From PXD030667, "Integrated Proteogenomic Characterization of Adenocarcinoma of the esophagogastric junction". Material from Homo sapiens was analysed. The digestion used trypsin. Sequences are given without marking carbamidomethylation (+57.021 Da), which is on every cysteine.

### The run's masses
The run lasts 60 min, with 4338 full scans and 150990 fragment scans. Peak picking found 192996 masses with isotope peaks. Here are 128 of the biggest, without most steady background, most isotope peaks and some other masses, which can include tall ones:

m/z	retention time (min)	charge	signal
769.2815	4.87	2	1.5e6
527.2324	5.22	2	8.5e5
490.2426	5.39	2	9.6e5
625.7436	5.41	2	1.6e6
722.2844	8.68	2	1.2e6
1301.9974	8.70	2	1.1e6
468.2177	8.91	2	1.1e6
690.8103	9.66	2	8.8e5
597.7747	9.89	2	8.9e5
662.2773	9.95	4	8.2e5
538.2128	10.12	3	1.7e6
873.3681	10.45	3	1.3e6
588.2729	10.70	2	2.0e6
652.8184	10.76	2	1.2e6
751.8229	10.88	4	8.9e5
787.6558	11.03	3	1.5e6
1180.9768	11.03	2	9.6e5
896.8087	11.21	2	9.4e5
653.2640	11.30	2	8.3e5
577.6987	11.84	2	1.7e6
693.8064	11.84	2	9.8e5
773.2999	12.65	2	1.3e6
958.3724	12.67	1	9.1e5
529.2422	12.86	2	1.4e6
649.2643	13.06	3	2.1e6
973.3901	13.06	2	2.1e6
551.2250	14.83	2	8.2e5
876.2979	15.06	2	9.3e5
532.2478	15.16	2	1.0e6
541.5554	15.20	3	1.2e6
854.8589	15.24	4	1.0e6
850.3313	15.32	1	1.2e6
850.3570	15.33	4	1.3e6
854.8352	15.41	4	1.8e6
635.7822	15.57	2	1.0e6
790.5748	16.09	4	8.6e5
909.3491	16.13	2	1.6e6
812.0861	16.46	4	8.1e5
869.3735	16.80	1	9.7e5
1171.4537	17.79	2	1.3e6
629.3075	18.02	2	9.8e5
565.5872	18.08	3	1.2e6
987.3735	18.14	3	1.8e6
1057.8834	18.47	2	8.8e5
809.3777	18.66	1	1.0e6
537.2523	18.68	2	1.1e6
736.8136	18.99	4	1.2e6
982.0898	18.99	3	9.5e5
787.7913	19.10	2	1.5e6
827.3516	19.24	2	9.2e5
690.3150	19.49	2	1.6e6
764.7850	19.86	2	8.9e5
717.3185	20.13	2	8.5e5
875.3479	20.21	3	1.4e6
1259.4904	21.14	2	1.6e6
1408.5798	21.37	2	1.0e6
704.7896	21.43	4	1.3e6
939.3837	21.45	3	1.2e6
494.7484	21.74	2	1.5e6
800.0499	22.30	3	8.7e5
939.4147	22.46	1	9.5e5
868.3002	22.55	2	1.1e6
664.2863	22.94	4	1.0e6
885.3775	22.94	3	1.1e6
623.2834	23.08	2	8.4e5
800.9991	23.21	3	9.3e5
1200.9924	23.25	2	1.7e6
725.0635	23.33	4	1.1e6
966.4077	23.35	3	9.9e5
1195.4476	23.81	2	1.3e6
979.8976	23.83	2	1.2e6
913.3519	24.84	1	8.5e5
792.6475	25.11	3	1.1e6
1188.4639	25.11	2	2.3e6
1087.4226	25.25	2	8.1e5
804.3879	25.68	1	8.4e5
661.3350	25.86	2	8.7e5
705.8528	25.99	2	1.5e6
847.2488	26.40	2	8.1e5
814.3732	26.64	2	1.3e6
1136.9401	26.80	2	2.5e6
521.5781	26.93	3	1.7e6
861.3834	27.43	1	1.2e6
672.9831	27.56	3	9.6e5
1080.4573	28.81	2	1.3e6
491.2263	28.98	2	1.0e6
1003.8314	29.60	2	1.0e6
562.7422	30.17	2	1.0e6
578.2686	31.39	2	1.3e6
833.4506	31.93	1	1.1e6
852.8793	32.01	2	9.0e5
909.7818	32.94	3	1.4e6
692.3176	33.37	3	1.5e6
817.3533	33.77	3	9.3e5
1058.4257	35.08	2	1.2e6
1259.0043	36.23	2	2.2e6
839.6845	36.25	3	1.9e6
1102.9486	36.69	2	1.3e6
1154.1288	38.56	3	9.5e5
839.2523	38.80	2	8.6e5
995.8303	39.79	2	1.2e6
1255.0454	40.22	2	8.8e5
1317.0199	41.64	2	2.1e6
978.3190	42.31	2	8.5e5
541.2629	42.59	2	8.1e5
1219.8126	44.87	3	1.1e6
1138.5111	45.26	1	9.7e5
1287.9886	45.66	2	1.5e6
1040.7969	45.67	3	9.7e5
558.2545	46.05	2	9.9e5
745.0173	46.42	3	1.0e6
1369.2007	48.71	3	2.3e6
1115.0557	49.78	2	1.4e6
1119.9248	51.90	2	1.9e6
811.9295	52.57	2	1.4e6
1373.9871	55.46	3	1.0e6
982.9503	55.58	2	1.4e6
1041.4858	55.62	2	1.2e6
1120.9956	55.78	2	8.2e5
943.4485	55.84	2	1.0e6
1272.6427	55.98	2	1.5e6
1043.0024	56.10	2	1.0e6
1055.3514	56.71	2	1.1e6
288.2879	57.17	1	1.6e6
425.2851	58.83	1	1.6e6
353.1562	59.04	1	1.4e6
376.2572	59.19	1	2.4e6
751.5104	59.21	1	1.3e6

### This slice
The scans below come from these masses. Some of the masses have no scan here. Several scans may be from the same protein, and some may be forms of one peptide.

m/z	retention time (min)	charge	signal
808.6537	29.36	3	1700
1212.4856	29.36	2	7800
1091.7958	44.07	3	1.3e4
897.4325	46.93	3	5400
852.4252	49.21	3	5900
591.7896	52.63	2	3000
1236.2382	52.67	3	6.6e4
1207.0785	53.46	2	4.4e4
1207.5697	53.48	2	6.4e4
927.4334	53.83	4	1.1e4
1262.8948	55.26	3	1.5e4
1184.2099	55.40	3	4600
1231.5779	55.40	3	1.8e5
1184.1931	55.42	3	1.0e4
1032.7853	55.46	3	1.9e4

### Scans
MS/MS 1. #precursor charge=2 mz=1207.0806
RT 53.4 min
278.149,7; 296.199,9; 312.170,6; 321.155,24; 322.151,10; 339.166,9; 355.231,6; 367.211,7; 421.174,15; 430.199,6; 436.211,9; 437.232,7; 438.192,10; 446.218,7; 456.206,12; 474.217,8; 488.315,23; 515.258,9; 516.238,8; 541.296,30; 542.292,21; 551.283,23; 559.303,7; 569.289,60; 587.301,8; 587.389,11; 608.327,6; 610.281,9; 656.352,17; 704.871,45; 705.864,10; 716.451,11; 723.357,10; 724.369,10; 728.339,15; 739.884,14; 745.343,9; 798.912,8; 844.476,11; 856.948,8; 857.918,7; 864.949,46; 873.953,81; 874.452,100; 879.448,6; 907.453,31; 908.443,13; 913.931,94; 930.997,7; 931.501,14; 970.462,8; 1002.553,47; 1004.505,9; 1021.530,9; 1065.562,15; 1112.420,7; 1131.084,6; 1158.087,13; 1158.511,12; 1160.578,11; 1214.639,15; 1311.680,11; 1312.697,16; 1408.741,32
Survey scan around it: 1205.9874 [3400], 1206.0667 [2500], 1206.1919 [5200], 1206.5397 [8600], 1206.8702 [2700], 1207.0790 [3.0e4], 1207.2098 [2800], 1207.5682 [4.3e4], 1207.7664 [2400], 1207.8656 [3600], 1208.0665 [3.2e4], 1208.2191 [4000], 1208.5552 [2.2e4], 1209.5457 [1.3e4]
Assignment: GESLSLPGPS[+79.9663]PPPDGTEQVIISR - highly likely
From: Protein Niban 1 (NIBAN1, Q9BZQ8)
Ion assignments:
278.149,7 = unknown; 296.199,9 = unknown; 312.170,6 = unknown; 321.155,24 = unknown; 322.151,10 = unknown; 339.166,9 = unknown; 355.231,6 = unknown; 367.211,7 = unknown; 421.174,15 = unknown; 430.199,6 = unknown; 436.211,9 = unknown; 437.232,7 = unknown; 438.192,10 = unknown; 446.218,7 = unknown; 456.206,12 = b5-H2O+; 474.217,8 = b5+; 488.315,23 = y4+; 515.258,9 = unknown; 516.238,8 = unknown; 541.296,30 = unknown; 542.292,21 = unknown; 551.283,23 = unknown; 559.303,7 = a6+; 569.289,60 = b6-H2O+; 587.301,8 = b6+; 587.389,11 = y5+; 608.327,6 = unknown; 610.281,9 = unknown; 656.352,17 = y12++; 704.871,45 = y13++; 705.864,10 = unknown; 716.451,11 = unknown; 723.357,10 = b8-H2O+; 724.369,10 = unknown; 728.339,15 = unknown; 739.884,14 = unknown; 745.343,9 = unknown; 798.912,8 = unknown; 844.476,11 = y7+; 856.948,8 = unknown; 857.918,7 = unknown; 864.949,46 = y17-H3PO4++; 873.953,81 = unknown; 874.452,100 = unknown; 879.448,6 = unknown; 907.453,31 = b10-H3PO4+; 908.443,13 = unknown; 913.931,94 = y17++; 930.997,7 = unknown; 931.501,14 = unknown; 970.462,8 = y18++; 1002.553,47 = y9+; 1004.505,9 = b11-H3PO4+; 1021.530,9 = y20-H3PO4++; 1065.562,15 = unknown; 1112.420,7 = unknown; 1131.084,6 = unknown; 1158.087,13 = precursor-H3PO4++; 1158.511,12 = unknown; 1160.578,11 = unknown; 1214.639,15 = y11+; 1311.680,11 = y12+; 1312.697,16 = unknown; 1408.741,32 = y13+

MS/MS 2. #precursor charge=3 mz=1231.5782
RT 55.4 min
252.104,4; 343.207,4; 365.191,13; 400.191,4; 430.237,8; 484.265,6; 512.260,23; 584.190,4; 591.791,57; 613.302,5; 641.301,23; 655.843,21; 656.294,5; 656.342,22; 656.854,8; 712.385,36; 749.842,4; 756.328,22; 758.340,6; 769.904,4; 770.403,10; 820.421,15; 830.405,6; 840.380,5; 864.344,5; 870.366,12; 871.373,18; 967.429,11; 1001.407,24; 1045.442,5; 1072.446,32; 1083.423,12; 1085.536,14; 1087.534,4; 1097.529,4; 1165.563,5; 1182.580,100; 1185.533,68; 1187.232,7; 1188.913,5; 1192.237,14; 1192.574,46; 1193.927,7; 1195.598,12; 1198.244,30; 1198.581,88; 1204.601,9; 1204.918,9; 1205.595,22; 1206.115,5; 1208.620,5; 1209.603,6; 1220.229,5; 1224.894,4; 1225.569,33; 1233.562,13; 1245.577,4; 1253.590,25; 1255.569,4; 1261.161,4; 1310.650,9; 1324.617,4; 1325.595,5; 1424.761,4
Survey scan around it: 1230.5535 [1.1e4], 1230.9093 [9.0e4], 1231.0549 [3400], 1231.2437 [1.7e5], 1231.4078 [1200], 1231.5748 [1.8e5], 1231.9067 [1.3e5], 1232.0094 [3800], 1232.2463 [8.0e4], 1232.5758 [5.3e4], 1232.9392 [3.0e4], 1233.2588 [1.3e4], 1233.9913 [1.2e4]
Assignment: HNLFEDNMALPSES[+79.9663]VSSLTDLKPPTGSNQASPAR with an M+2 precursor - less likely or HNLFEDNMALPSESVS[+79.9663]SLTDLKPPTGSNQASPAR with an M+2 precursor - less likely or HNLFEDNMALPS[+79.9663]ESVSSLTDLKPPTGSNQASPAR with an M+2 precursor - less likely or HNLFEDNMALPSESVSS[+79.9663]LTDLKPPTGSNQASPAR with an M+2 precursor - less likely
From: Protein Niban 1 (NIBAN1, Q9BZQ8)
Ion assignments under the best match:
252.104,4 = unknown; 343.207,4 = y3+; 365.191,13 = b3+; 400.191,4 = unknown; 430.237,8 = y4+; 484.265,6 = a4+; 512.260,23 = b4+; 584.190,4 = unknown; 591.791,57 = y12++; 613.302,5 = unknown; 641.301,23 = b5+; 655.843,21 = y13++; 656.294,5 = unknown; 656.342,22 = y13++ 13C; 656.854,8 = unknown; 712.385,36 = y14++; 749.842,4 = b13++; 756.328,22 = b6+; 758.340,6 = unknown; 769.904,4 = y15++; 770.403,10 = y15++ 13C; 820.421,15 = y16++; 830.405,6 = y8+; 840.380,5 = unknown; 864.344,5 = unknown; 870.366,12 = b7+; 871.373,18 = b7+ 13C; 967.429,11 = unknown; 1001.407,24 = b8+; 1045.442,5 = unknown; 1072.446,32 = b9+; 1083.423,12 = unknown; 1085.536,14 = y11+; 1087.534,4 = unknown; 1097.529,4 = unknown; 1165.563,5 = y12-NH3+; 1182.580,100 = y12+; 1185.533,68 = b10+; 1187.232,7 = unknown; 1188.913,5 = unknown; 1192.237,14 = unknown; 1192.574,46 = unknown; 1193.927,7 = unknown; 1195.598,12 = unknown; 1198.244,30 = precursor-H3PO4+++; 1198.581,88 = precursor-H3PO4+++ 13C; 1204.601,9 = y24-H3PO4++; 1204.918,9 = unknown; 1205.595,22 = unknown; 1206.115,5 = unknown; 1208.620,5 = unknown; 1209.603,6 = unknown; 1220.229,5 = unknown; 1224.894,4 = precursor-H2O+++; 1225.569,33 = unknown; 1233.562,13 = unknown; 1245.577,4 = unknown; 1253.590,25 = y24++; 1255.569,4 = unknown; 1261.161,4 = unknown; 1310.650,9 = unknown; 1324.617,4 = unknown; 1325.595,5 = unknown; 1424.761,4 = unknown

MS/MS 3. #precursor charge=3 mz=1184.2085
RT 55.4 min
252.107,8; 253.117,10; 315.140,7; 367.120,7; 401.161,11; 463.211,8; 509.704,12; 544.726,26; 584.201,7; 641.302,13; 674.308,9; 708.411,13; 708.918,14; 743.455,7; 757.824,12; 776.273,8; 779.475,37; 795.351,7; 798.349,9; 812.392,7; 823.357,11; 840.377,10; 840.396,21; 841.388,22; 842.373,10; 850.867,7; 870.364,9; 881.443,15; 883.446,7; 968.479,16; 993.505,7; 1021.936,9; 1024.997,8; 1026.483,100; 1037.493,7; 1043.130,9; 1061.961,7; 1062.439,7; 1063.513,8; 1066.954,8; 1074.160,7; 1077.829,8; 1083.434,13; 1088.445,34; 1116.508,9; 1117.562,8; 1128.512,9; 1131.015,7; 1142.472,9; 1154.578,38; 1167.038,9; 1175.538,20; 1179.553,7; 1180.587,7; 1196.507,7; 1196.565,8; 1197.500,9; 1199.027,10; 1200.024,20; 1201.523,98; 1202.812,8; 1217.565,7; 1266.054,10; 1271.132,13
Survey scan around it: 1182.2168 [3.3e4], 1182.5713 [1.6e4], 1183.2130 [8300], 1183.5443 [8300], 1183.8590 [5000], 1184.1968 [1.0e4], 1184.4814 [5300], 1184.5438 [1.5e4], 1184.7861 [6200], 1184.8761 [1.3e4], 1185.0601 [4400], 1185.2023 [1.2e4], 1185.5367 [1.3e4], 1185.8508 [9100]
Assignment: HNLFEDNM[+15.9949]ALPSESVSS[+79.9663]LTDLKPPTGSNQASPA - less likely or HNLFEDNM[+15.9949]ALPSESVS[+79.9663]SLTDLKPPTGSNQASPA - less likely or HNLFEDNM[+15.9949]ALPSES[+79.9663]VSSLTDLKPPTGSNQASPA - less likely or HNLFEDNM[+15.9949]ALPSESVSSLT[+79.9663]DLKPPTGSNQASPA - less likely
From: Protein Niban 1 (NIBAN1, Q9BZQ8)
Ion assignments under the best match:
252.107,8 = b2+; 253.117,10 = unknown; 315.140,7 = unknown; 367.120,7 = unknown; 401.161,11 = unknown; 463.211,8 = unknown; 509.704,12 = unknown; 544.726,26 = b9++; 584.201,7 = unknown; 641.302,13 = b5+; 674.308,9 = y7+; 708.411,13 = unknown; 708.918,14 = unknown; 743.455,7 = unknown; 757.824,12 = b13++; 776.273,8 = unknown; 779.475,37 = unknown; 795.351,7 = unknown; 798.349,9 = unknown; 812.392,7 = unknown; 823.357,11 = unknown; 840.377,10 = unknown; 840.396,21 = unknown; 841.388,22 = unknown; 842.373,10 = b15-NH3++; 850.867,7 = b15++; 870.364,9 = b7+; 881.443,15 = unknown; 883.446,7 = unknown; 968.479,16 = unknown; 993.505,7 = unknown; 1021.936,9 = unknown; 1024.997,8 = unknown; 1026.483,100 = y11+; 1037.493,7 = unknown; 1043.130,9 = unknown; 1061.961,7 = unknown; 1062.439,7 = unknown; 1063.513,8 = unknown; 1066.954,8 = unknown; 1074.160,7 = unknown; 1077.829,8 = unknown; 1083.434,13 = unknown; 1088.445,34 = b9+; 1116.508,9 = unknown; 1117.562,8 = unknown; 1128.512,9 = unknown; 1131.015,7 = unknown; 1142.472,9 = b20++; 1154.578,38 = y12+; 1167.038,9 = y23-NH3++; 1175.538,20 = y23++; 1179.553,7 = unknown; 1180.587,7 = unknown; 1196.507,7 = unknown; 1196.565,8 = unknown; 1197.500,9 = unknown; 1199.027,10 = b21++; 1200.024,20 = unknown; 1201.523,98 = b10+; 1202.812,8 = unknown; 1217.565,7 = unknown; 1266.054,10 = unknown; 1271.132,13 = unknown

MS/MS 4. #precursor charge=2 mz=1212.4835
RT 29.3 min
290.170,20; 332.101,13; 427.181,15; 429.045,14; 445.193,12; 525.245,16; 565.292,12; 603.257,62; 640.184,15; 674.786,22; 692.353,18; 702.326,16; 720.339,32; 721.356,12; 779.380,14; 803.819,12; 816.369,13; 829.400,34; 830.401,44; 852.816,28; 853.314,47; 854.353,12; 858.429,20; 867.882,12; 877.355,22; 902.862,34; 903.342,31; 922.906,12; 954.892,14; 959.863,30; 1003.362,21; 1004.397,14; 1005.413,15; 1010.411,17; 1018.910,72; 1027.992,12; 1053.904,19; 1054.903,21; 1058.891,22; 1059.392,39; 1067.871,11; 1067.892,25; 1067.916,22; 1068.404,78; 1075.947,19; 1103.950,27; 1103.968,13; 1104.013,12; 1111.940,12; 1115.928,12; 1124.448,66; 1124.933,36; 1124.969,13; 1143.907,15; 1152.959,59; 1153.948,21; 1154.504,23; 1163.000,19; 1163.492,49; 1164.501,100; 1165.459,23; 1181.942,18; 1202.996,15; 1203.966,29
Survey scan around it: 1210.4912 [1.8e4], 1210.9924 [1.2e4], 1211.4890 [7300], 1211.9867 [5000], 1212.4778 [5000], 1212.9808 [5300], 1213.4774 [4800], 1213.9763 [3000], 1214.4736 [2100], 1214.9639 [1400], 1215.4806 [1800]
Assignment: AVQQHQHGYDS[+79.9663]DEEVDSELGT - highly likely
From: SURP and G-patch domain-containing protein 1 (SUGP1, Q8IWZ8)
Ion assignments:
290.170,20 = y3+; 332.101,13 = unknown; 427.181,15 = unknown; 429.045,14 = unknown; 445.193,12 = int(DSEL); 525.245,16 = unknown; 565.292,12 = unknown; 603.257,62 = y6-H2O+; 640.184,15 = unknown; 674.786,22 = b12-H3PO4++; 692.353,18 = b6+; 702.326,16 = y7-H2O+; 720.339,32 = y7+; 721.356,12 = unknown; 779.380,14 = unknown; 803.819,12 = b14-H3PO4++; 816.369,13 = unknown; 829.400,34 = b7+; 830.401,44 = unknown; 852.816,28 = b14++; 853.314,47 = b14++ 13C; 854.353,12 = unknown; 858.429,20 = unknown; 867.882,12 = unknown; 877.355,22 = unknown; 902.862,34 = unknown; 903.342,31 = unknown; 922.906,12 = unknown; 954.892,14 = unknown; 959.863,30 = b16++; 1003.362,21 = b17++; 1004.397,14 = unknown; 1005.413,15 = unknown; 1010.411,17 = unknown; 1018.910,72 = b18-H3PO4++; 1027.992,12 = unknown; 1053.904,19 = unknown; 1054.903,21 = y18-NH3++; 1058.891,22 = b18-H2O++; 1059.392,39 = b18-NH3++; 1067.871,11 = unknown; 1067.892,25 = b18++; 1067.916,22 = unknown; 1068.404,78 = unknown; 1075.947,19 = unknown; 1103.950,27 = unknown; 1103.968,13 = b20-H3PO4++; 1104.013,12 = unknown; 1111.940,12 = unknown; 1115.928,12 = b19-NH3++; 1124.448,66 = b19++; 1124.933,36 = unknown; 1124.969,13 = unknown; 1143.907,15 = unknown; 1152.959,59 = b20++; 1153.948,21 = unknown; 1154.504,23 = unknown; 1163.000,19 = unknown; 1163.492,49 = precursor-H3PO4++; 1164.501,100 = b10+; 1165.459,23 = unknown; 1181.942,18 = unknown; 1202.996,15 = unknown; 1203.966,29 = precursor-NH3++

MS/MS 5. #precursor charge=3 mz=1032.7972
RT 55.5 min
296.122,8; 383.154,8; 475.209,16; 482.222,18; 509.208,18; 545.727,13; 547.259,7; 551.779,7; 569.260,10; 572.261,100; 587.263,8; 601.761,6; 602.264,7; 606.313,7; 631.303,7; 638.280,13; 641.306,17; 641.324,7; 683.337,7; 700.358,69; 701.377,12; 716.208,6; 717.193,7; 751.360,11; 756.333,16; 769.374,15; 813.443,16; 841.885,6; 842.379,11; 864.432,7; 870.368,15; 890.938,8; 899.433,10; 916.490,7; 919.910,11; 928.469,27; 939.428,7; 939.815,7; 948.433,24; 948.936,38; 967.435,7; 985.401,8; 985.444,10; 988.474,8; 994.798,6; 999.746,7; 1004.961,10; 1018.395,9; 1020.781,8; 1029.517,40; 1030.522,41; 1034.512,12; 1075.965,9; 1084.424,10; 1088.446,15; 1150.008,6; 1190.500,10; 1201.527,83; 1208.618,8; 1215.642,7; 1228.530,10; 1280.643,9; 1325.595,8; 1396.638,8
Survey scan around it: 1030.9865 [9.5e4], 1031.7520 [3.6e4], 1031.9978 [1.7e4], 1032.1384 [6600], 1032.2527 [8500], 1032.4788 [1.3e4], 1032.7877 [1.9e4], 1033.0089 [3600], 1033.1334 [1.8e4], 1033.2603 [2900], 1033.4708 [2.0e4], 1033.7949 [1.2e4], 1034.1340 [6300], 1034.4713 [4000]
Assignment: HNLFEDNM[+15.9949]ALPSESVS[+79.9663]SLTDLKPPTGSN - about even or HNLFEDNM[+15.9949]ALPSESVSS[+79.9663]LTDLKPPTGSN - less likely or HNLFEDNM[+15.9949]ALPSES[+79.9663]VSSLTDLKPPTGSN - less likely or HNLFEDNM[+15.9949]ALPS[+79.9663]ESVSSLTDLKPPTGSN - less likely
From: Protein Niban 1 (NIBAN1, Q9BZQ8)
Ion assignments under the best match:
296.122,8 = unknown; 383.154,8 = unknown; 475.209,16 = y5+; 482.222,18 = unknown; 509.208,18 = b8++; 545.727,13 = unknown; 547.259,7 = unknown; 551.779,7 = unknown; 569.260,10 = unknown; 572.261,100 = y6+; 587.263,8 = unknown; 601.761,6 = unknown; 602.264,7 = unknown; 606.313,7 = y12-H2O++; 631.303,7 = unknown; 638.280,13 = unknown; 641.306,17 = b5+; 641.324,7 = unknown; 683.337,7 = y7-NH3+; 700.358,69 = y7+; 701.377,12 = unknown; 716.208,6 = unknown; 717.193,7 = unknown; 751.360,11 = unknown; 756.333,16 = b6+; 769.374,15 = unknown; 813.443,16 = y8+; 841.885,6 = b15-H2O++; 842.379,11 = b15-NH3++; 864.432,7 = unknown; 870.368,15 = b7+; 890.938,8 = unknown; 899.433,10 = y18-H3PO4++; 916.490,7 = unknown; 919.910,11 = unknown; 928.469,27 = y9+; 939.428,7 = y18-H2O++; 939.815,7 = unknown; 948.433,24 = y18++; 948.936,38 = y18++ 13C; 967.435,7 = unknown; 985.401,8 = unknown; 985.444,10 = b18-H3PO4++; 988.474,8 = unknown; 994.798,6 = unknown; 999.746,7 = unknown; 1004.961,10 = y19++; 1018.395,9 = unknown; 1020.781,8 = unknown; 1029.517,40 = y10+; 1030.522,41 = y10+ 13C; 1034.512,12 = unknown; 1075.965,9 = b19-H2O++; 1084.424,10 = unknown; 1088.446,15 = b9+; 1150.008,6 = b21-H3PO4++; 1190.500,10 = b21-NH3++; 1201.527,83 = b10+; 1208.618,8 = unknown; 1215.642,7 = unknown; 1228.530,10 = y23++; 1280.643,9 = unknown; 1325.595,8 = unknown; 1396.638,8 = y13+

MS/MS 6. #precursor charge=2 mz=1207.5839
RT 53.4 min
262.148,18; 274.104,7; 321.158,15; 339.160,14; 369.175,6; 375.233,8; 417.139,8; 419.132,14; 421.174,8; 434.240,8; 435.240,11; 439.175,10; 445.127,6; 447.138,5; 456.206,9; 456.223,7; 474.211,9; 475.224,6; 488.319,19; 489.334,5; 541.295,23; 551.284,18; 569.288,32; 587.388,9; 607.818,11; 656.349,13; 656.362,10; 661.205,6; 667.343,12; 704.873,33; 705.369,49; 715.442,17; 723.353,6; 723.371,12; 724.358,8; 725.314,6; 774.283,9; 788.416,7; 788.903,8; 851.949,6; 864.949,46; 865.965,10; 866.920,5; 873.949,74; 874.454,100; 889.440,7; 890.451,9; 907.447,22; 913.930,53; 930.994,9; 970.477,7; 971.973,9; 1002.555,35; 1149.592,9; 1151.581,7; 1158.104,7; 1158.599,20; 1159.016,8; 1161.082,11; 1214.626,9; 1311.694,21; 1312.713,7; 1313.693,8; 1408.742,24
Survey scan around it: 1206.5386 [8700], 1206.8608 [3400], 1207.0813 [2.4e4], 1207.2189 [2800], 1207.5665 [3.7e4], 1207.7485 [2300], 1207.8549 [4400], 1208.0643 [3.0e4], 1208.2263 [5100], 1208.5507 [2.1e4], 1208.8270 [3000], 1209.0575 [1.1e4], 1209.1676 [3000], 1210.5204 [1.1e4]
Assignment: GESLSLPGPS[+79.9663]PPPDGTEQVIISR with an M+1 precursor - almost certain
From: Protein Niban 1 (NIBAN1, Q9BZQ8)
Ion assignments:
262.148,18 = y2+; 274.104,7 = b3+; 321.158,15 = unknown; 339.160,14 = unknown; 369.175,6 = b4-H2O+; 375.233,8 = y3+; 417.139,8 = unknown; 419.132,14 = int(PGPS[+79.9663]); 421.174,8 = unknown; 434.240,8 = unknown; 435.240,11 = unknown; 439.175,10 = unknown; 445.127,6 = unknown; 447.138,5 = unknown; 456.206,9 = b5-H2O+; 456.223,7 = unknown; 474.211,9 = b5+; 475.224,6 = unknown; 488.319,19 = y4+; 489.334,5 = unknown; 541.295,23 = unknown; 551.284,18 = unknown; 569.288,32 = b6-H2O+; 587.388,9 = y5+; 607.818,11 = y11++; 656.349,13 = y12++; 656.362,10 = unknown; 661.205,6 = unknown; 667.343,12 = unknown; 704.873,33 = y13++; 705.369,49 = y13++ 13C; 715.442,17 = y6+; 723.353,6 = unknown; 723.371,12 = b8-H2O+; 724.358,8 = unknown; 725.314,6 = unknown; 774.283,9 = unknown; 788.416,7 = unknown; 788.903,8 = unknown; 851.949,6 = unknown; 864.949,46 = y17-H3PO4++; 865.965,10 = unknown; 866.920,5 = unknown; 873.949,74 = unknown; 874.454,100 = unknown; 889.440,7 = unknown; 890.451,9 = unknown; 907.447,22 = b10-H3PO4+; 913.930,53 = y17++; 930.994,9 = unknown; 970.477,7 = y18++; 971.973,9 = unknown; 1002.555,35 = y9+; 1149.592,9 = unknown; 1151.581,7 = unknown; 1158.104,7 = precursor-H3PO4++; 1158.599,20 = precursor-H3PO4++ 13C; 1159.016,8 = unknown; 1161.082,11 = unknown; 1214.626,9 = y11+; 1311.694,21 = y12+; 1312.713,7 = unknown; 1313.693,8 = unknown; 1408.742,24 = y13+

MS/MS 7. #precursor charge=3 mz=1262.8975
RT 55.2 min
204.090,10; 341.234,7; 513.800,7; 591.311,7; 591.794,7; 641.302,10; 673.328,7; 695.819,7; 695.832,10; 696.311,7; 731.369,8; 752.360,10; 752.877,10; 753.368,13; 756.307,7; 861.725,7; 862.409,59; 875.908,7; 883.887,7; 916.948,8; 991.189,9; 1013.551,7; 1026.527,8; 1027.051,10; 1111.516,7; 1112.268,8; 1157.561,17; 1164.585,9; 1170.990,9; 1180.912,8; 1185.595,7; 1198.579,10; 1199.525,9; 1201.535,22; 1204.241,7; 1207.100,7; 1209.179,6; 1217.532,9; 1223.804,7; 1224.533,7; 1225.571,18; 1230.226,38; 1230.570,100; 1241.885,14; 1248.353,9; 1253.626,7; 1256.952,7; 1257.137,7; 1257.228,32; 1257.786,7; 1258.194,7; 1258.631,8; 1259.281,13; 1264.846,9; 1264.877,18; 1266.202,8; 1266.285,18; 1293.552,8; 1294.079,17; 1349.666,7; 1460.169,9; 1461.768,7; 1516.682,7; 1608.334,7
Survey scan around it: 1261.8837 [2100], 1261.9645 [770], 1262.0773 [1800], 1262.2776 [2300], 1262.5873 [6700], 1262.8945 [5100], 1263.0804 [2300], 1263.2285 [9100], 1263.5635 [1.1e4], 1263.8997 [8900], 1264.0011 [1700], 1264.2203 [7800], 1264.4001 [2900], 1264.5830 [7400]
Assignment: HNLFEDNM[+15.9949]ALPS[+79.9663]ESVSSLTDLKPPTGSNQAS[+79.9663]PAR - less likely or HNLFEDNM[+15.9949]ALPSES[+79.9663]VSSLTDLKPPTGSNQAS[+79.9663]PAR - less likely or HNLFEDNM[+15.9949]ALPSESVSS[+79.9663]LTDLKPPTGSNQAS[+79.9663]PAR - less likely or HNLFEDNM[+15.9949]ALPSESVS[+79.9663]SLTDLKPPTGSNQAS[+79.9663]PAR - less likely
From: Protein Niban 1 (NIBAN1, Q9BZQ8), if the peptide is right
Ion assignments under the best match:
204.090,10 = unknown; 341.234,7 = unknown; 513.800,7 = unknown; 591.311,7 = unknown; 591.794,7 = unknown; 641.302,10 = b5+; 673.328,7 = unknown; 695.819,7 = unknown; 695.832,10 = y13++; 696.311,7 = unknown; 731.369,8 = unknown; 752.360,10 = y14++; 752.877,10 = unknown; 753.368,13 = unknown; 756.307,7 = unknown; 861.725,7 = unknown; 862.409,59 = unknown; 875.908,7 = unknown; 883.887,7 = unknown; 916.948,8 = y17++; 991.189,9 = unknown; 1013.551,7 = unknown; 1026.527,8 = unknown; 1027.051,10 = unknown; 1111.516,7 = unknown; 1112.268,8 = unknown; 1157.561,17 = unknown; 1164.585,9 = y12-H3PO4+; 1170.990,9 = unknown; 1180.912,8 = unknown; 1185.595,7 = unknown; 1198.579,10 = unknown; 1199.525,9 = unknown; 1201.535,22 = b10+; 1204.241,7 = unknown; 1207.100,7 = unknown; 1209.179,6 = unknown; 1217.532,9 = unknown; 1223.804,7 = unknown; 1224.533,7 = unknown; 1225.571,18 = unknown; 1230.226,38 = precursor-H3PO4+++; 1230.570,100 = precursor-H3PO4+++ 13C; 1241.885,14 = unknown; 1248.353,9 = unknown; 1253.626,7 = unknown; 1256.952,7 = unknown; 1257.137,7 = unknown; 1257.228,32 = precursor-NH3+++; 1257.786,7 = unknown; 1258.194,7 = unknown; 1258.631,8 = unknown; 1259.281,13 = unknown; 1264.846,9 = unknown; 1264.877,18 = unknown; 1266.202,8 = unknown; 1266.285,18 = unknown; 1293.552,8 = y24++; 1294.079,17 = unknown; 1349.666,7 = unknown; 1460.169,9 = unknown; 1461.768,7 = unknown; 1516.682,7 = unknown; 1608.334,7 = unknown

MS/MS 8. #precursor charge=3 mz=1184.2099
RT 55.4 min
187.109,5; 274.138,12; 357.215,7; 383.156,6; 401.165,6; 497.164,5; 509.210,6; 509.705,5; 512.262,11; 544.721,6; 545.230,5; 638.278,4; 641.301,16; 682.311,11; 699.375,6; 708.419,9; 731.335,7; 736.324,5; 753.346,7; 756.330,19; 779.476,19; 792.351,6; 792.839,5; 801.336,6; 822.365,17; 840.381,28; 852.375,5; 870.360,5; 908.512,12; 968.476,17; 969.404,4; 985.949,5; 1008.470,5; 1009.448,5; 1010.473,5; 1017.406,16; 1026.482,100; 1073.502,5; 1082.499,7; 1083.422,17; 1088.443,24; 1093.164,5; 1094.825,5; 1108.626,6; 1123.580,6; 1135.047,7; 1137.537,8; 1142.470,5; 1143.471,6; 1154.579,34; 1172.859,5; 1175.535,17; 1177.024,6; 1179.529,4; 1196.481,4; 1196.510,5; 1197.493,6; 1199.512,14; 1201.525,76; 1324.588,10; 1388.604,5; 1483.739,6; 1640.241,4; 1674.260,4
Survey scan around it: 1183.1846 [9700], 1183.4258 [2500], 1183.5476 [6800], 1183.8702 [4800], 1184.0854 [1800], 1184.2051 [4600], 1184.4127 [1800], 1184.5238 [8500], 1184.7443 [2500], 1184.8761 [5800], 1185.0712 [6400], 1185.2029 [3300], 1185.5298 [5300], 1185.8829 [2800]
Assignment: HNLFEDNM[+15.9949]ALPSES[+79.9663]VSSLTDLKPPTGSNQASPA - less likely or HNLFEDNM[+15.9949]ALPSESVS[+79.9663]SLTDLKPPTGSNQASPA - less likely or HNLFEDNM[+15.9949]ALPSESVSS[+79.9663]LTDLKPPTGSNQASPA - less likely or HNLFEDNM[+15.9949]ALPS[+79.9663]ESVSSLTDLKPPTGSNQASPA - less likely
From: Protein Niban 1 (NIBAN1, Q9BZQ8)
Ion assignments under the best match:
187.109,5 = y2+; 274.138,12 = y3+; 357.215,7 = int(DLK); 383.156,6 = unknown; 401.165,6 = unknown; 497.164,5 = unknown; 509.210,6 = b8++; 509.705,5 = unknown; 512.262,11 = b4+; 544.721,6 = b9++; 545.230,5 = unknown; 638.278,4 = unknown; 641.301,16 = b5+; 682.311,11 = unknown; 699.375,6 = unknown; 708.419,9 = unknown; 731.335,7 = y8+; 736.324,5 = unknown; 753.346,7 = unknown; 756.330,19 = b6+; 779.476,19 = unknown; 792.351,6 = b14-H3PO4++; 792.839,5 = unknown; 801.336,6 = unknown; 822.365,17 = unknown; 840.381,28 = unknown; 852.375,5 = b7-H2O+; 870.360,5 = b7+; 908.512,12 = unknown; 968.476,17 = unknown; 969.404,4 = unknown; 985.949,5 = unknown; 1008.470,5 = y11-H2O+; 1009.448,5 = y11-NH3+; 1010.473,5 = y20-NH3++; 1017.406,16 = b8+; 1026.482,100 = y11+; 1073.502,5 = unknown; 1082.499,7 = unknown; 1083.422,17 = unknown; 1088.443,24 = b9+; 1093.164,5 = unknown; 1094.825,5 = unknown; 1108.626,6 = unknown; 1123.580,6 = unknown; 1135.047,7 = unknown; 1137.537,8 = y12-NH3+; 1142.470,5 = b20++; 1143.471,6 = unknown; 1154.579,34 = y12+; 1172.859,5 = unknown; 1175.535,17 = y23++; 1177.024,6 = unknown; 1179.529,4 = unknown; 1196.481,4 = unknown; 1196.510,5 = unknown; 1197.493,6 = unknown; 1199.512,14 = unknown; 1201.525,76 = b10+; 1324.588,10 = unknown; 1388.604,5 = unknown; 1483.739,6 = y15+; 1640.241,4 = unknown; 1674.260,4 = b31-NH3++

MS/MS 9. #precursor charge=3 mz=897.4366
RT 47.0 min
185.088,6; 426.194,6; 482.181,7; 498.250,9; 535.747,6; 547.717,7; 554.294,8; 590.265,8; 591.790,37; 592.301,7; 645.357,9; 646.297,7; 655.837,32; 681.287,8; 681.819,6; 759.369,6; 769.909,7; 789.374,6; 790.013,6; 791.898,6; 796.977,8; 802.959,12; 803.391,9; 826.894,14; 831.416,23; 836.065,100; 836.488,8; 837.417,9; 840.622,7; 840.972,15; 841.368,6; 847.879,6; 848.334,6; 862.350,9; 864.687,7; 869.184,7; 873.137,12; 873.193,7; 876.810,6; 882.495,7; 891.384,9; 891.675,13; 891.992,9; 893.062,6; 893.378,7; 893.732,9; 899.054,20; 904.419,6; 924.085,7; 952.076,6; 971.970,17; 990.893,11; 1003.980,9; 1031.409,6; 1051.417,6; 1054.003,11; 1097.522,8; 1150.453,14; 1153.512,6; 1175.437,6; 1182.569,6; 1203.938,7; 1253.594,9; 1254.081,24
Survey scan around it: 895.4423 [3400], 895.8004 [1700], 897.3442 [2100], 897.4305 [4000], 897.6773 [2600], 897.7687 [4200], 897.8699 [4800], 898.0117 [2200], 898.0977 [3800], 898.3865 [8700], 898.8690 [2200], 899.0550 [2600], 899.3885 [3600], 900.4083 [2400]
Assignment: ALPSESVS[+79.9663]SLTDLKPPTGSNQASPAR - less likely or ALPSESVSS[+79.9663]LTDLKPPTGSNQASPAR - less likely or ALPSESVSSLT[+79.9663]DLKPPTGSNQASPAR - less likely
From: Protein Niban 1 (NIBAN1, Q9BZQ8), if the peptide is right
Ion assignments under the best match:
185.088,6 = unknown; 426.194,6 = unknown; 482.181,7 = unknown; 498.250,9 = b5+; 535.747,6 = unknown; 547.717,7 = unknown; 554.294,8 = unknown; 590.265,8 = unknown; 591.790,37 = y12++; 592.301,7 = unknown; 645.357,9 = unknown; 646.297,7 = unknown; 655.837,32 = y13++; 681.287,8 = unknown; 681.819,6 = unknown; 759.369,6 = unknown; 769.909,7 = y15++; 789.374,6 = unknown; 790.013,6 = unknown; 791.898,6 = unknown; 796.977,8 = unknown; 802.959,12 = unknown; 803.391,9 = b15++; 826.894,14 = unknown; 831.416,23 = unknown; 836.065,100 = y24+++; 836.488,8 = unknown; 837.417,9 = unknown; 840.622,7 = unknown; 840.972,15 = unknown; 841.368,6 = unknown; 847.879,6 = unknown; 848.334,6 = unknown; 862.350,9 = unknown; 864.687,7 = unknown; 869.184,7 = unknown; 873.137,12 = unknown; 873.193,7 = unknown; 876.810,6 = unknown; 882.495,7 = unknown; 891.384,9 = unknown; 891.675,13 = unknown; 891.992,9 = unknown; 893.062,6 = unknown; 893.378,7 = unknown; 893.732,9 = unknown; 899.054,20 = unknown; 904.419,6 = unknown; 924.085,7 = unknown; 952.076,6 = unknown; 971.970,17 = unknown; 990.893,11 = unknown; 1003.980,9 = y19++; 1031.409,6 = unknown; 1051.417,6 = unknown; 1054.003,11 = unknown; 1097.522,8 = unknown; 1150.453,14 = unknown; 1153.512,6 = unknown; 1175.437,6 = unknown; 1182.569,6 = y12+; 1203.938,7 = unknown; 1253.594,9 = y24++; 1254.081,24 = unknown

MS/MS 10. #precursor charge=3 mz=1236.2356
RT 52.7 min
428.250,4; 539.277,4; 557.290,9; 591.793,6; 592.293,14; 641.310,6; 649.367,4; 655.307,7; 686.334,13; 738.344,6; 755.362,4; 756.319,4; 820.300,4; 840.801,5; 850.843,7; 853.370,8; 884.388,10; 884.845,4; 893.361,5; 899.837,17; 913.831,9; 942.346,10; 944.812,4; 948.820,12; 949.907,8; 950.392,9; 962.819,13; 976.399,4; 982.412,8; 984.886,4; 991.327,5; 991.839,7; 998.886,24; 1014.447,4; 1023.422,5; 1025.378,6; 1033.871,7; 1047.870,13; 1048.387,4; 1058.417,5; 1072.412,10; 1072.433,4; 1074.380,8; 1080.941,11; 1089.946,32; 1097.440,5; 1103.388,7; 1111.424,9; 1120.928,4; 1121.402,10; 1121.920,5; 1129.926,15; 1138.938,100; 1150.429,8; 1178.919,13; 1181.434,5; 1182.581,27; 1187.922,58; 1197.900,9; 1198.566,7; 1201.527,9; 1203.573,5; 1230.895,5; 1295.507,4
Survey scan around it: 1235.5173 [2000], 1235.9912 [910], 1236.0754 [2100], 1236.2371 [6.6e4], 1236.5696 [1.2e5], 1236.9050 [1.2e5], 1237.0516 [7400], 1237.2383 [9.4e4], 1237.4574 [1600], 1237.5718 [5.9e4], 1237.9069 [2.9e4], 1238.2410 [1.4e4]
Assignment: HNLFEDNM[+15.9949]ALPS[+79.9663]ESVSSLTDLKPPTGSNQASPAR - less likely or HNLFEDNM[+15.9949]ALPSES[+79.9663]VSSLTDLKPPTGSNQASPAR - less likely or HNLFEDNM[+15.9949]ALPSESVSS[+79.9663]LTDLKPPTGSNQASPAR - less likely or HNLFEDNM[+15.9949]ALPSESVS[+79.9663]SLTDLKPPTGSNQASPAR - less likely
From: Protein Niban 1 (NIBAN1, Q9BZQ8), if the peptide is right
Ion assignments under the best match:
428.250,4 = unknown; 539.277,4 = unknown; 557.290,9 = unknown; 591.793,6 = y12++; 592.293,14 = unknown; 641.310,6 = b5+; 649.367,4 = unknown; 655.307,7 = unknown; 686.334,13 = unknown; 738.344,6 = unknown; 755.362,4 = unknown; 756.319,4 = b6+; 820.300,4 = unknown; 840.801,5 = unknown; 850.843,7 = unknown; 853.370,8 = unknown; 884.388,10 = unknown; 884.845,4 = unknown; 893.361,5 = unknown; 899.837,17 = unknown; 913.831,9 = unknown; 942.346,10 = unknown; 944.812,4 = unknown; 948.820,12 = unknown; 949.907,8 = unknown; 950.392,9 = unknown; 962.819,13 = unknown; 976.399,4 = unknown; 982.412,8 = unknown; 984.886,4 = unknown; 991.327,5 = unknown; 991.839,7 = unknown; 998.886,24 = unknown; 1014.447,4 = unknown; 1023.422,5 = unknown; 1025.378,6 = unknown; 1033.871,7 = unknown; 1047.870,13 = unknown; 1048.387,4 = unknown; 1058.417,5 = unknown; 1072.412,10 = unknown; 1072.433,4 = unknown; 1074.380,8 = unknown; 1080.941,11 = unknown; 1089.946,32 = unknown; 1097.440,5 = unknown; 1103.388,7 = unknown; 1111.424,9 = unknown; 1120.928,4 = unknown; 1121.402,10 = unknown; 1121.920,5 = unknown; 1129.926,15 = unknown; 1138.938,100 = unknown; 1150.429,8 = unknown; 1178.919,13 = unknown; 1181.434,5 = unknown; 1182.581,27 = y12+; 1187.922,58 = unknown; 1197.900,9 = unknown; 1198.566,7 = unknown; 1201.527,9 = b10+; 1203.573,5 = precursor-H3PO4+++; 1230.895,5 = unknown; 1295.507,4 = unknown

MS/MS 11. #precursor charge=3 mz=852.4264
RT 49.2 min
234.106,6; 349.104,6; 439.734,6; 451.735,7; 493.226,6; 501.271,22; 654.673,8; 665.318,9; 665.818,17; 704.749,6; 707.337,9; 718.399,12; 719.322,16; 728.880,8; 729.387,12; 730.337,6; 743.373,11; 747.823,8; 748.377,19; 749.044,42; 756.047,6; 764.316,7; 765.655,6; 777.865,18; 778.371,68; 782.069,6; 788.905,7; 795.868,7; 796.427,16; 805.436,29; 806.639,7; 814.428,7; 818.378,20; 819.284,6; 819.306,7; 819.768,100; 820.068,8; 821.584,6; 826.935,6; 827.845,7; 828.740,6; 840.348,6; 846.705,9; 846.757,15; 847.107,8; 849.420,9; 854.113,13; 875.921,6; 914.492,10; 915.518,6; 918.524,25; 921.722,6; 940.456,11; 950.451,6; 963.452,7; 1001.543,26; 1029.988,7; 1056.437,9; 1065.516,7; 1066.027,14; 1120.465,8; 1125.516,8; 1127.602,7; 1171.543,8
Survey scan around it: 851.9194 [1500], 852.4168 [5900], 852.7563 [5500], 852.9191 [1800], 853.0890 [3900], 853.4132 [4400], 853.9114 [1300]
Assignment: not identified

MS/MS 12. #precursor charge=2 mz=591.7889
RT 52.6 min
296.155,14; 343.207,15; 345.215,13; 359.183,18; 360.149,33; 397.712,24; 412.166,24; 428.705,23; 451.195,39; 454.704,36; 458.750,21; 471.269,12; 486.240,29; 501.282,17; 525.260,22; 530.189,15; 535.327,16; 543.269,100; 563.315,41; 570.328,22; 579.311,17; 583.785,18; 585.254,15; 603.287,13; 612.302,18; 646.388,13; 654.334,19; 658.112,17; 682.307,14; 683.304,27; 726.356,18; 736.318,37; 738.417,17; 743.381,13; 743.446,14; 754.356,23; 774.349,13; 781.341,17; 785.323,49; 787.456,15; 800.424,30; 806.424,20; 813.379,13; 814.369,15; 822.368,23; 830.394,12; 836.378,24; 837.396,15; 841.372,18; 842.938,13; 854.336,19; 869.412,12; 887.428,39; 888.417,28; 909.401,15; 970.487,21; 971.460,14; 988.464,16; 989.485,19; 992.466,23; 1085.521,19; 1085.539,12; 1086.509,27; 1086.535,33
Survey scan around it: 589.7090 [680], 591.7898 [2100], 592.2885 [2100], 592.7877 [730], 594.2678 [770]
Assignment: PPTGSNQASPAR - almost certain
From: Protein Niban 1 (NIBAN1, Q9BZQ8)
Ion assignments:
296.155,14 = b3+; 343.207,15 = y3+; 345.215,13 = unknown; 359.183,18 = unknown; 360.149,33 = int(TGSN); 397.712,24 = unknown; 412.166,24 = unknown; 428.705,23 = unknown; 451.195,39 = unknown; 454.704,36 = unknown; 458.750,21 = unknown; 471.269,12 = unknown; 486.240,29 = y10-NH3++; 501.282,17 = y5+; 525.260,22 = unknown; 530.189,15 = unknown; 535.327,16 = unknown; 543.269,100 = y11++; 563.315,41 = unknown; 570.328,22 = unknown; 579.311,17 = unknown; 583.785,18 = unknown; 585.254,15 = unknown; 603.287,13 = unknown; 612.302,18 = y6-NH3+; 646.388,13 = unknown; 654.334,19 = unknown; 658.112,17 = unknown; 682.307,14 = b7+; 683.304,27 = unknown; 726.356,18 = y7-NH3+; 736.318,37 = b8-NH3+; 738.417,17 = unknown; 743.381,13 = y7+; 743.446,14 = unknown; 754.356,23 = unknown; 774.349,13 = unknown; 781.341,17 = unknown; 785.323,49 = unknown; 787.456,15 = unknown; 800.424,30 = unknown; 806.424,20 = unknown; 813.379,13 = y8-NH3+; 814.369,15 = unknown; 822.368,23 = b9-H2O+; 830.394,12 = y8+; 836.378,24 = unknown; 837.396,15 = unknown; 841.372,18 = unknown; 842.938,13 = unknown; 854.336,19 = unknown; 869.412,12 = y9-H2O+; 887.428,39 = y9+; 888.417,28 = unknown; 909.401,15 = unknown; 970.487,21 = y10-H2O+; 971.460,14 = y10-NH3+; 988.464,16 = y10+; 989.485,19 = unknown; 992.466,23 = unknown; 1085.521,19 = unknown; 1085.539,12 = y11+; 1086.509,27 = unknown; 1086.535,33 = unknown

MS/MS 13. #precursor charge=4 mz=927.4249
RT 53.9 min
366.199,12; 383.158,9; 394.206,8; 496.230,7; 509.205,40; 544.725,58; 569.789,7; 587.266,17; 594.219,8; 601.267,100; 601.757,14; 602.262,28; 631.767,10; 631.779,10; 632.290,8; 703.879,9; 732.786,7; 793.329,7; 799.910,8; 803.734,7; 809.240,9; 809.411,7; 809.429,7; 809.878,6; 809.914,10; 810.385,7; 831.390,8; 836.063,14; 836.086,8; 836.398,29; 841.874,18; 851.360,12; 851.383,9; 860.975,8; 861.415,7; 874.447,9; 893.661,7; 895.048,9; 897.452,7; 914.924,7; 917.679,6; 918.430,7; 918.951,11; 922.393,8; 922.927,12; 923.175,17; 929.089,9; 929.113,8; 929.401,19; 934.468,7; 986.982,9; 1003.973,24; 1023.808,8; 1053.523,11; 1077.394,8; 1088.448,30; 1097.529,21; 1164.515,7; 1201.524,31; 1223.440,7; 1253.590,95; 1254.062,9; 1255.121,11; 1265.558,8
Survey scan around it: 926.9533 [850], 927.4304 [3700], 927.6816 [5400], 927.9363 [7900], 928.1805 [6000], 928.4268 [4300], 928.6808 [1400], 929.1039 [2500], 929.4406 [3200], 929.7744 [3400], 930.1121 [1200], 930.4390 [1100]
Assignment: HNLFEDNM[+15.9949]ALPSESVSSLTDLKPPTGSNQAS[+79.9663]PAR - about even
From: Protein Niban 1 (NIBAN1, Q9BZQ8), if the peptide is right
Ion assignments:
366.199,12 = unknown; 383.158,9 = unknown; 394.206,8 = unknown; 496.230,7 = unknown; 509.205,40 = b8++; 544.725,58 = b9++; 569.789,7 = unknown; 587.266,17 = int(PSESVS); 594.219,8 = unknown; 601.267,100 = b10++; 601.757,14 = unknown; 602.262,28 = unknown; 631.767,10 = unknown; 631.779,10 = y12++; 632.290,8 = unknown; 703.879,9 = unknown; 732.786,7 = unknown; 793.329,7 = unknown; 799.910,8 = unknown; 803.734,7 = unknown; 809.240,9 = unknown; 809.411,7 = unknown; 809.429,7 = unknown; 809.878,6 = y15++; 809.914,10 = unknown; 810.385,7 = y15++ 13C; 831.390,8 = unknown; 836.063,14 = y24+++; 836.086,8 = unknown; 836.398,29 = y24+++ 13C; 841.874,18 = b15-H2O++; 851.360,12 = unknown; 851.383,9 = unknown; 860.975,8 = unknown; 861.415,7 = unknown; 874.447,9 = unknown; 893.661,7 = unknown; 895.048,9 = unknown; 897.452,7 = unknown; 914.924,7 = unknown; 917.679,6 = unknown; 918.430,7 = unknown; 918.951,11 = unknown; 922.393,8 = unknown; 922.927,12 = precursor-H2O++++; 923.175,17 = precursor-NH3++++; 929.089,9 = unknown; 929.113,8 = unknown; 929.401,19 = b17-NH3++; 934.468,7 = unknown; 986.982,9 = unknown; 1003.973,24 = y19++; 1023.808,8 = unknown; 1053.523,11 = y20++; 1077.394,8 = unknown; 1088.448,30 = b9+; 1097.529,21 = unknown; 1164.515,7 = unknown; 1201.524,31 = b10+; 1223.440,7 = unknown; 1253.590,95 = y24++; 1254.062,9 = unknown; 1255.121,11 = unknown; 1265.558,8 = unknown

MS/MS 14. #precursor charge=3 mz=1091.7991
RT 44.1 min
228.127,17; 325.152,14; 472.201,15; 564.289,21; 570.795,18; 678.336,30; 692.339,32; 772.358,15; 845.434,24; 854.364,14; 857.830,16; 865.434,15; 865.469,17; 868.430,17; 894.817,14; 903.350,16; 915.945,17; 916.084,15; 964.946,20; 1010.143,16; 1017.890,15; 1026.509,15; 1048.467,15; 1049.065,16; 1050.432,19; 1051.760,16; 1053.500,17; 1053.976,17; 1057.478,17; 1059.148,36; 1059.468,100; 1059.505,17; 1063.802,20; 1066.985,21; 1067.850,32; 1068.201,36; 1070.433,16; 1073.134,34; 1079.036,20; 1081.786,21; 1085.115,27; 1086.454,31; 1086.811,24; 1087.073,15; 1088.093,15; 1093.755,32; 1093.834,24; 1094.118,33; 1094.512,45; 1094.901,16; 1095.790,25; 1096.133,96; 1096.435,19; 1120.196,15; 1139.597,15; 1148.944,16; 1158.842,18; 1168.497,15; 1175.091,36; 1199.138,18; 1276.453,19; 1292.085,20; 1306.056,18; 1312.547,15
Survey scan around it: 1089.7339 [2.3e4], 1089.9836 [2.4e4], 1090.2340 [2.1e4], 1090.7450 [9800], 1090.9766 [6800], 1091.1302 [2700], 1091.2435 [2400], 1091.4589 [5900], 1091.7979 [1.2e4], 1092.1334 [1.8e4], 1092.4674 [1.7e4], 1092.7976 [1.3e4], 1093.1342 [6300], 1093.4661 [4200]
Assignment: AVQQHQHGY[+79.9663]DSDEEVDSELGTWEHQLR - less likely or AVQQHQHGYDS[+79.9663]DEEVDSELGTWEHQLR - less likely
From: SURP and G-patch domain-containing protein 1 (SUGP1, Q8IWZ8), if the peptide is right
Ion assignments under the best match:
228.127,17 = unknown; 325.152,14 = unknown; 472.201,15 = unknown; 564.289,21 = b5+; 570.795,18 = unknown; 678.336,30 = y11++; 692.339,32 = b6+; 772.358,15 = unknown; 845.434,24 = unknown; 854.364,14 = unknown; 857.830,16 = unknown; 865.434,15 = unknown; 865.469,17 = unknown; 868.430,17 = y6+; 894.817,14 = unknown; 903.350,16 = unknown; 915.945,17 = unknown; 916.084,15 = unknown; 964.946,20 = unknown; 1010.143,16 = unknown; 1017.890,15 = unknown; 1026.509,15 = y8+; 1048.467,15 = unknown; 1049.065,16 = unknown; 1050.432,19 = unknown; 1051.760,16 = unknown; 1053.500,17 = unknown; 1053.976,17 = unknown; 1057.478,17 = unknown; 1059.148,36 = precursor-H3PO4+++; 1059.468,100 = unknown; 1059.505,17 = unknown; 1063.802,20 = unknown; 1066.985,21 = unknown; 1067.850,32 = unknown; 1068.201,36 = unknown; 1070.433,16 = unknown; 1073.134,34 = unknown; 1079.036,20 = unknown; 1081.786,21 = unknown; 1085.115,27 = unknown; 1086.454,31 = unknown; 1086.811,24 = unknown; 1087.073,15 = unknown; 1088.093,15 = unknown; 1093.755,32 = unknown; 1093.834,24 = unknown; 1094.118,33 = unknown; 1094.512,45 = unknown; 1094.901,16 = unknown; 1095.790,25 = unknown; 1096.133,96 = unknown; 1096.435,19 = unknown; 1120.196,15 = unknown; 1139.597,15 = y9+; 1148.944,16 = unknown; 1158.842,18 = unknown; 1168.497,15 = unknown; 1175.091,36 = unknown; 1199.138,18 = unknown; 1276.453,19 = unknown; 1292.085,20 = unknown; 1306.056,18 = unknown; 1312.547,15 = unknown

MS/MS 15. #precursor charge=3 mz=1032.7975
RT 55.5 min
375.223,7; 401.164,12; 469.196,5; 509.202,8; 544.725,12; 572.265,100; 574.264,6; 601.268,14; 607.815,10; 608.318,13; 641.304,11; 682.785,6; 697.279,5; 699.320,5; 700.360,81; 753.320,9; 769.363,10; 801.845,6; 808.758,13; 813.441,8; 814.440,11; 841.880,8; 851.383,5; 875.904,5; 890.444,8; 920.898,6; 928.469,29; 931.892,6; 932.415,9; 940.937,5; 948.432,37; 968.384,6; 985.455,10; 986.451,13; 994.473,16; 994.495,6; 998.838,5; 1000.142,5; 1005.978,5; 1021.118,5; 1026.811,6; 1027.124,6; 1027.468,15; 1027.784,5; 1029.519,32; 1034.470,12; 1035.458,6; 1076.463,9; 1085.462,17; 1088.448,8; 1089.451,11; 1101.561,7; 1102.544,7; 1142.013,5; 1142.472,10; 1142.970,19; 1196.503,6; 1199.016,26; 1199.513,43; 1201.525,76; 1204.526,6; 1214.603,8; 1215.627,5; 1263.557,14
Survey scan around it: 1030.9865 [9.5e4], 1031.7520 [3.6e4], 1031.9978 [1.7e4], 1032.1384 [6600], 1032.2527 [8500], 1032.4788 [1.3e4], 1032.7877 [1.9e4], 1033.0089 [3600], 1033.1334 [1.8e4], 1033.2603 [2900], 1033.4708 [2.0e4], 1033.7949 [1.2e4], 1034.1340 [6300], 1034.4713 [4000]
Assignment: HNLFEDNM[+15.9949]ALPSES[+79.9663]VSSLTDLKPPTGSN - about even or HNLFEDNM[+15.9949]ALPSESVS[+79.9663]SLTDLKPPTGSN - less likely or HNLFEDNM[+15.9949]ALPSESVSS[+79.9663]LTDLKPPTGSN - less likely or HNLFEDNM[+15.9949]ALPS[+79.9663]ESVSSLTDLKPPTGSN - less likely
From: Protein Niban 1 (NIBAN1, Q9BZQ8)
Ion assignments under the best match:
375.223,7 = unknown; 401.164,12 = unknown; 469.196,5 = unknown; 509.202,8 = b8++; 544.725,12 = b9++; 572.265,100 = y6+; 574.264,6 = unknown; 601.268,14 = b10++; 607.815,10 = unknown; 608.318,13 = unknown; 641.304,11 = b5+; 682.785,6 = unknown; 697.279,5 = unknown; 699.320,5 = unknown; 700.360,81 = y7+; 753.320,9 = unknown; 769.363,10 = unknown; 801.845,6 = unknown; 808.758,13 = unknown; 813.441,8 = y8+; 814.440,11 = unknown; 841.880,8 = b15-H3PO4++; 851.383,5 = unknown; 875.904,5 = unknown; 890.444,8 = unknown; 920.898,6 = unknown; 928.469,29 = y9+; 931.892,6 = unknown; 932.415,9 = unknown; 940.937,5 = unknown; 948.432,37 = y18++; 968.384,6 = unknown; 985.455,10 = b18-H3PO4++; 986.451,13 = unknown; 994.473,16 = unknown; 994.495,6 = unknown; 998.838,5 = unknown; 1000.142,5 = precursor-H3PO4+++; 1005.978,5 = unknown; 1021.118,5 = unknown; 1026.811,6 = unknown; 1027.124,6 = precursor-NH3+++; 1027.468,15 = unknown; 1027.784,5 = unknown; 1029.519,32 = y10+; 1034.470,12 = unknown; 1035.458,6 = unknown; 1076.463,9 = unknown; 1085.462,17 = unknown; 1088.448,8 = b9+; 1089.451,11 = b9+ 13C; 1101.561,7 = unknown; 1102.544,7 = unknown; 1142.013,5 = unknown; 1142.472,10 = b20++; 1142.970,19 = b20++ 13C; 1196.503,6 = unknown; 1199.016,26 = b21++; 1199.513,43 = b21++ 13C; 1201.525,76 = b10+; 1204.526,6 = unknown; 1214.603,8 = unknown; 1215.627,5 = unknown; 1263.557,14 = unknown

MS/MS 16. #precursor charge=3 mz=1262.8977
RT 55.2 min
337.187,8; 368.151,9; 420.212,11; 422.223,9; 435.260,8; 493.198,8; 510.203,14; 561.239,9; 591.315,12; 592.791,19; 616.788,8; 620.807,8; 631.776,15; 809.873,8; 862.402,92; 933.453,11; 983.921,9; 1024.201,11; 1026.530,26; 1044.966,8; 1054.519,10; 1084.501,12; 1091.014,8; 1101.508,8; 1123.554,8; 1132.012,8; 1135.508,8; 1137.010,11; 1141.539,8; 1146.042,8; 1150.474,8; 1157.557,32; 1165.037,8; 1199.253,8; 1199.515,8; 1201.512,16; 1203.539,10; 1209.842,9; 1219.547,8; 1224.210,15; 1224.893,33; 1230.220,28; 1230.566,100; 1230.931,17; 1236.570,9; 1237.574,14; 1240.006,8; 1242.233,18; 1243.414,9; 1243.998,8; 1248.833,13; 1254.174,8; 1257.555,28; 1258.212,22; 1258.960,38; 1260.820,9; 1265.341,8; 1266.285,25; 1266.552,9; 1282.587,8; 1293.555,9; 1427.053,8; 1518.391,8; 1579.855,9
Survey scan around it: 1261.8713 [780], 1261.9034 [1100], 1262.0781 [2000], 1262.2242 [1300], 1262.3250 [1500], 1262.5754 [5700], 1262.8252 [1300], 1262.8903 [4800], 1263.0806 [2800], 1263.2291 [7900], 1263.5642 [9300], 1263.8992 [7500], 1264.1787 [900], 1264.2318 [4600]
Assignment: HNLFEDNM[+15.9949]ALPSES[+79.9663]VSSLTDLKPPTGSNQAS[+79.9663]PAR - less likely or HNLFEDNM[+15.9949]ALPSESVSS[+79.9663]LTDLKPPTGSNQAS[+79.9663]PAR - less likely or HNLFEDNM[+15.9949]ALPSESVS[+79.9663]SLTDLKPPTGSNQAS[+79.9663]PAR - less likely or HNLFEDNM[+15.9949]ALPS[+79.9663]ESVSSLTDLKPPTGSNQAS[+79.9663]PAR - less likely
From: Protein Niban 1 (NIBAN1, Q9BZQ8), if the peptide is right
Ion assignments under the best match:
337.187,8 = unknown; 368.151,9 = unknown; 420.212,11 = unknown; 422.223,9 = unknown; 435.260,8 = unknown; 493.198,8 = unknown; 510.203,14 = y4+; 561.239,9 = unknown; 591.315,12 = unknown; 592.791,19 = unknown; 616.788,8 = unknown; 620.807,8 = unknown; 631.776,15 = y12++; 809.873,8 = y15++; 862.402,92 = unknown; 933.453,11 = unknown; 983.921,9 = unknown; 1024.201,11 = unknown; 1026.530,26 = unknown; 1044.966,8 = unknown; 1054.519,10 = unknown; 1084.501,12 = unknown; 1091.014,8 = unknown; 1101.508,8 = unknown; 1123.554,8 = unknown; 1132.012,8 = unknown; 1135.508,8 = unknown; 1137.010,11 = y21++; 1141.539,8 = unknown; 1146.042,8 = unknown; 1150.474,8 = unknown; 1157.557,32 = unknown; 1165.037,8 = unknown; 1199.253,8 = unknown; 1199.515,8 = unknown; 1201.512,16 = b10+; 1203.539,10 = unknown; 1209.842,9 = unknown; 1219.547,8 = unknown; 1224.210,15 = unknown; 1224.893,33 = unknown; 1230.220,28 = precursor-H3PO4+++; 1230.566,100 = unknown; 1230.931,17 = unknown; 1236.570,9 = unknown; 1237.574,14 = unknown; 1240.006,8 = unknown; 1242.233,18 = unknown; 1243.414,9 = unknown; 1243.998,8 = unknown; 1248.833,13 = unknown; 1254.174,8 = unknown; 1257.555,28 = unknown; 1258.212,22 = unknown; 1258.960,38 = unknown; 1260.820,9 = unknown; 1265.341,8 = unknown; 1266.285,25 = unknown; 1266.552,9 = unknown; 1282.587,8 = unknown; 1293.555,9 = y24++; 1427.053,8 = unknown; 1518.391,8 = unknown; 1579.855,9 = unknown

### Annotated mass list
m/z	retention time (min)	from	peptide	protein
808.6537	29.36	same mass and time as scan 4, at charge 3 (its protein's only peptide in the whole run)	AVQQHQHGYDS[+79.9663]DEEVDSELGT	SUGP1 (rests on one peptide)
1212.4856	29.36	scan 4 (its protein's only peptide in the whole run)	AVQQHQHGYDS[+79.9663]DEEVDSELGT	SUGP1 (rests on one peptide)
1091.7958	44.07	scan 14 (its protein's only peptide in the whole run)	AVQQHQHGY[+79.9663]DSDEEVDSELGTWEHQLR (only a guess)	SUGP1, if the peptide is right (rests on one peptide)
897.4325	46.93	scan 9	ALPSESVS[+79.9663]SLTDLKPPTGSNQASPAR (only a guess)	NIBAN1, if the peptide is right
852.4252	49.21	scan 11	not assigned	-
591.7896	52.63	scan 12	PPTGSNQASPAR	NIBAN1
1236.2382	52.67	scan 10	HNLFEDNM[+15.9949]ALPS[+79.9663]ESVSSLTDLKPPTGSNQASPAR (only a guess)	NIBAN1, if the peptide is right
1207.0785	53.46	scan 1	GESLSLPGPS[+79.9663]PPPDGTEQVIISR	NIBAN1
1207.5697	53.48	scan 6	GESLSLPGPS[+79.9663]PPPDGTEQVIISR with an M+1 precursor	NIBAN1
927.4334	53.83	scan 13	HNLFEDNM[+15.9949]ALPSESVSSLTDLKPPTGSNQAS[+79.9663]PAR (uncertain)	NIBAN1, if the peptide is right
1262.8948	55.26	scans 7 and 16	HNLFEDNM[+15.9949]ALPS[+79.9663]ESVSSLTDLKPPTGSNQAS[+79.9663]PAR (only a guess)	NIBAN1, if the peptide is right
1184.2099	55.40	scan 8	HNLFEDNM[+15.9949]ALPSES[+79.9663]VSSLTDLKPPTGSNQASPA (site uncertain)	NIBAN1
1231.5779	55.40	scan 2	HNLFEDNMALPSES[+79.9663]VSSLTDLKPPTGSNQASPAR with an M+2 precursor (site uncertain)	NIBAN1
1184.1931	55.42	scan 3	HNLFEDNM[+15.9949]ALPSESVSS[+79.9663]LTDLKPPTGSNQASPA (site uncertain)	NIBAN1
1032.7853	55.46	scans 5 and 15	HNLFEDNM[+15.9949]ALPSES[+79.9663]VSSLTDLKPPTGSN (site uncertain)	NIBAN1

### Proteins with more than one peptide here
- Scans 1, 2, 3, 5, 6, 8, 12 and 15: 5 peptides of Protein Niban 1 (NIBAN1, Q9BZQ8). These scans cover residues 566-599 and 637-659 of its 928 residues. Scans 7, 9, 10, 13 and 16 may belong here too.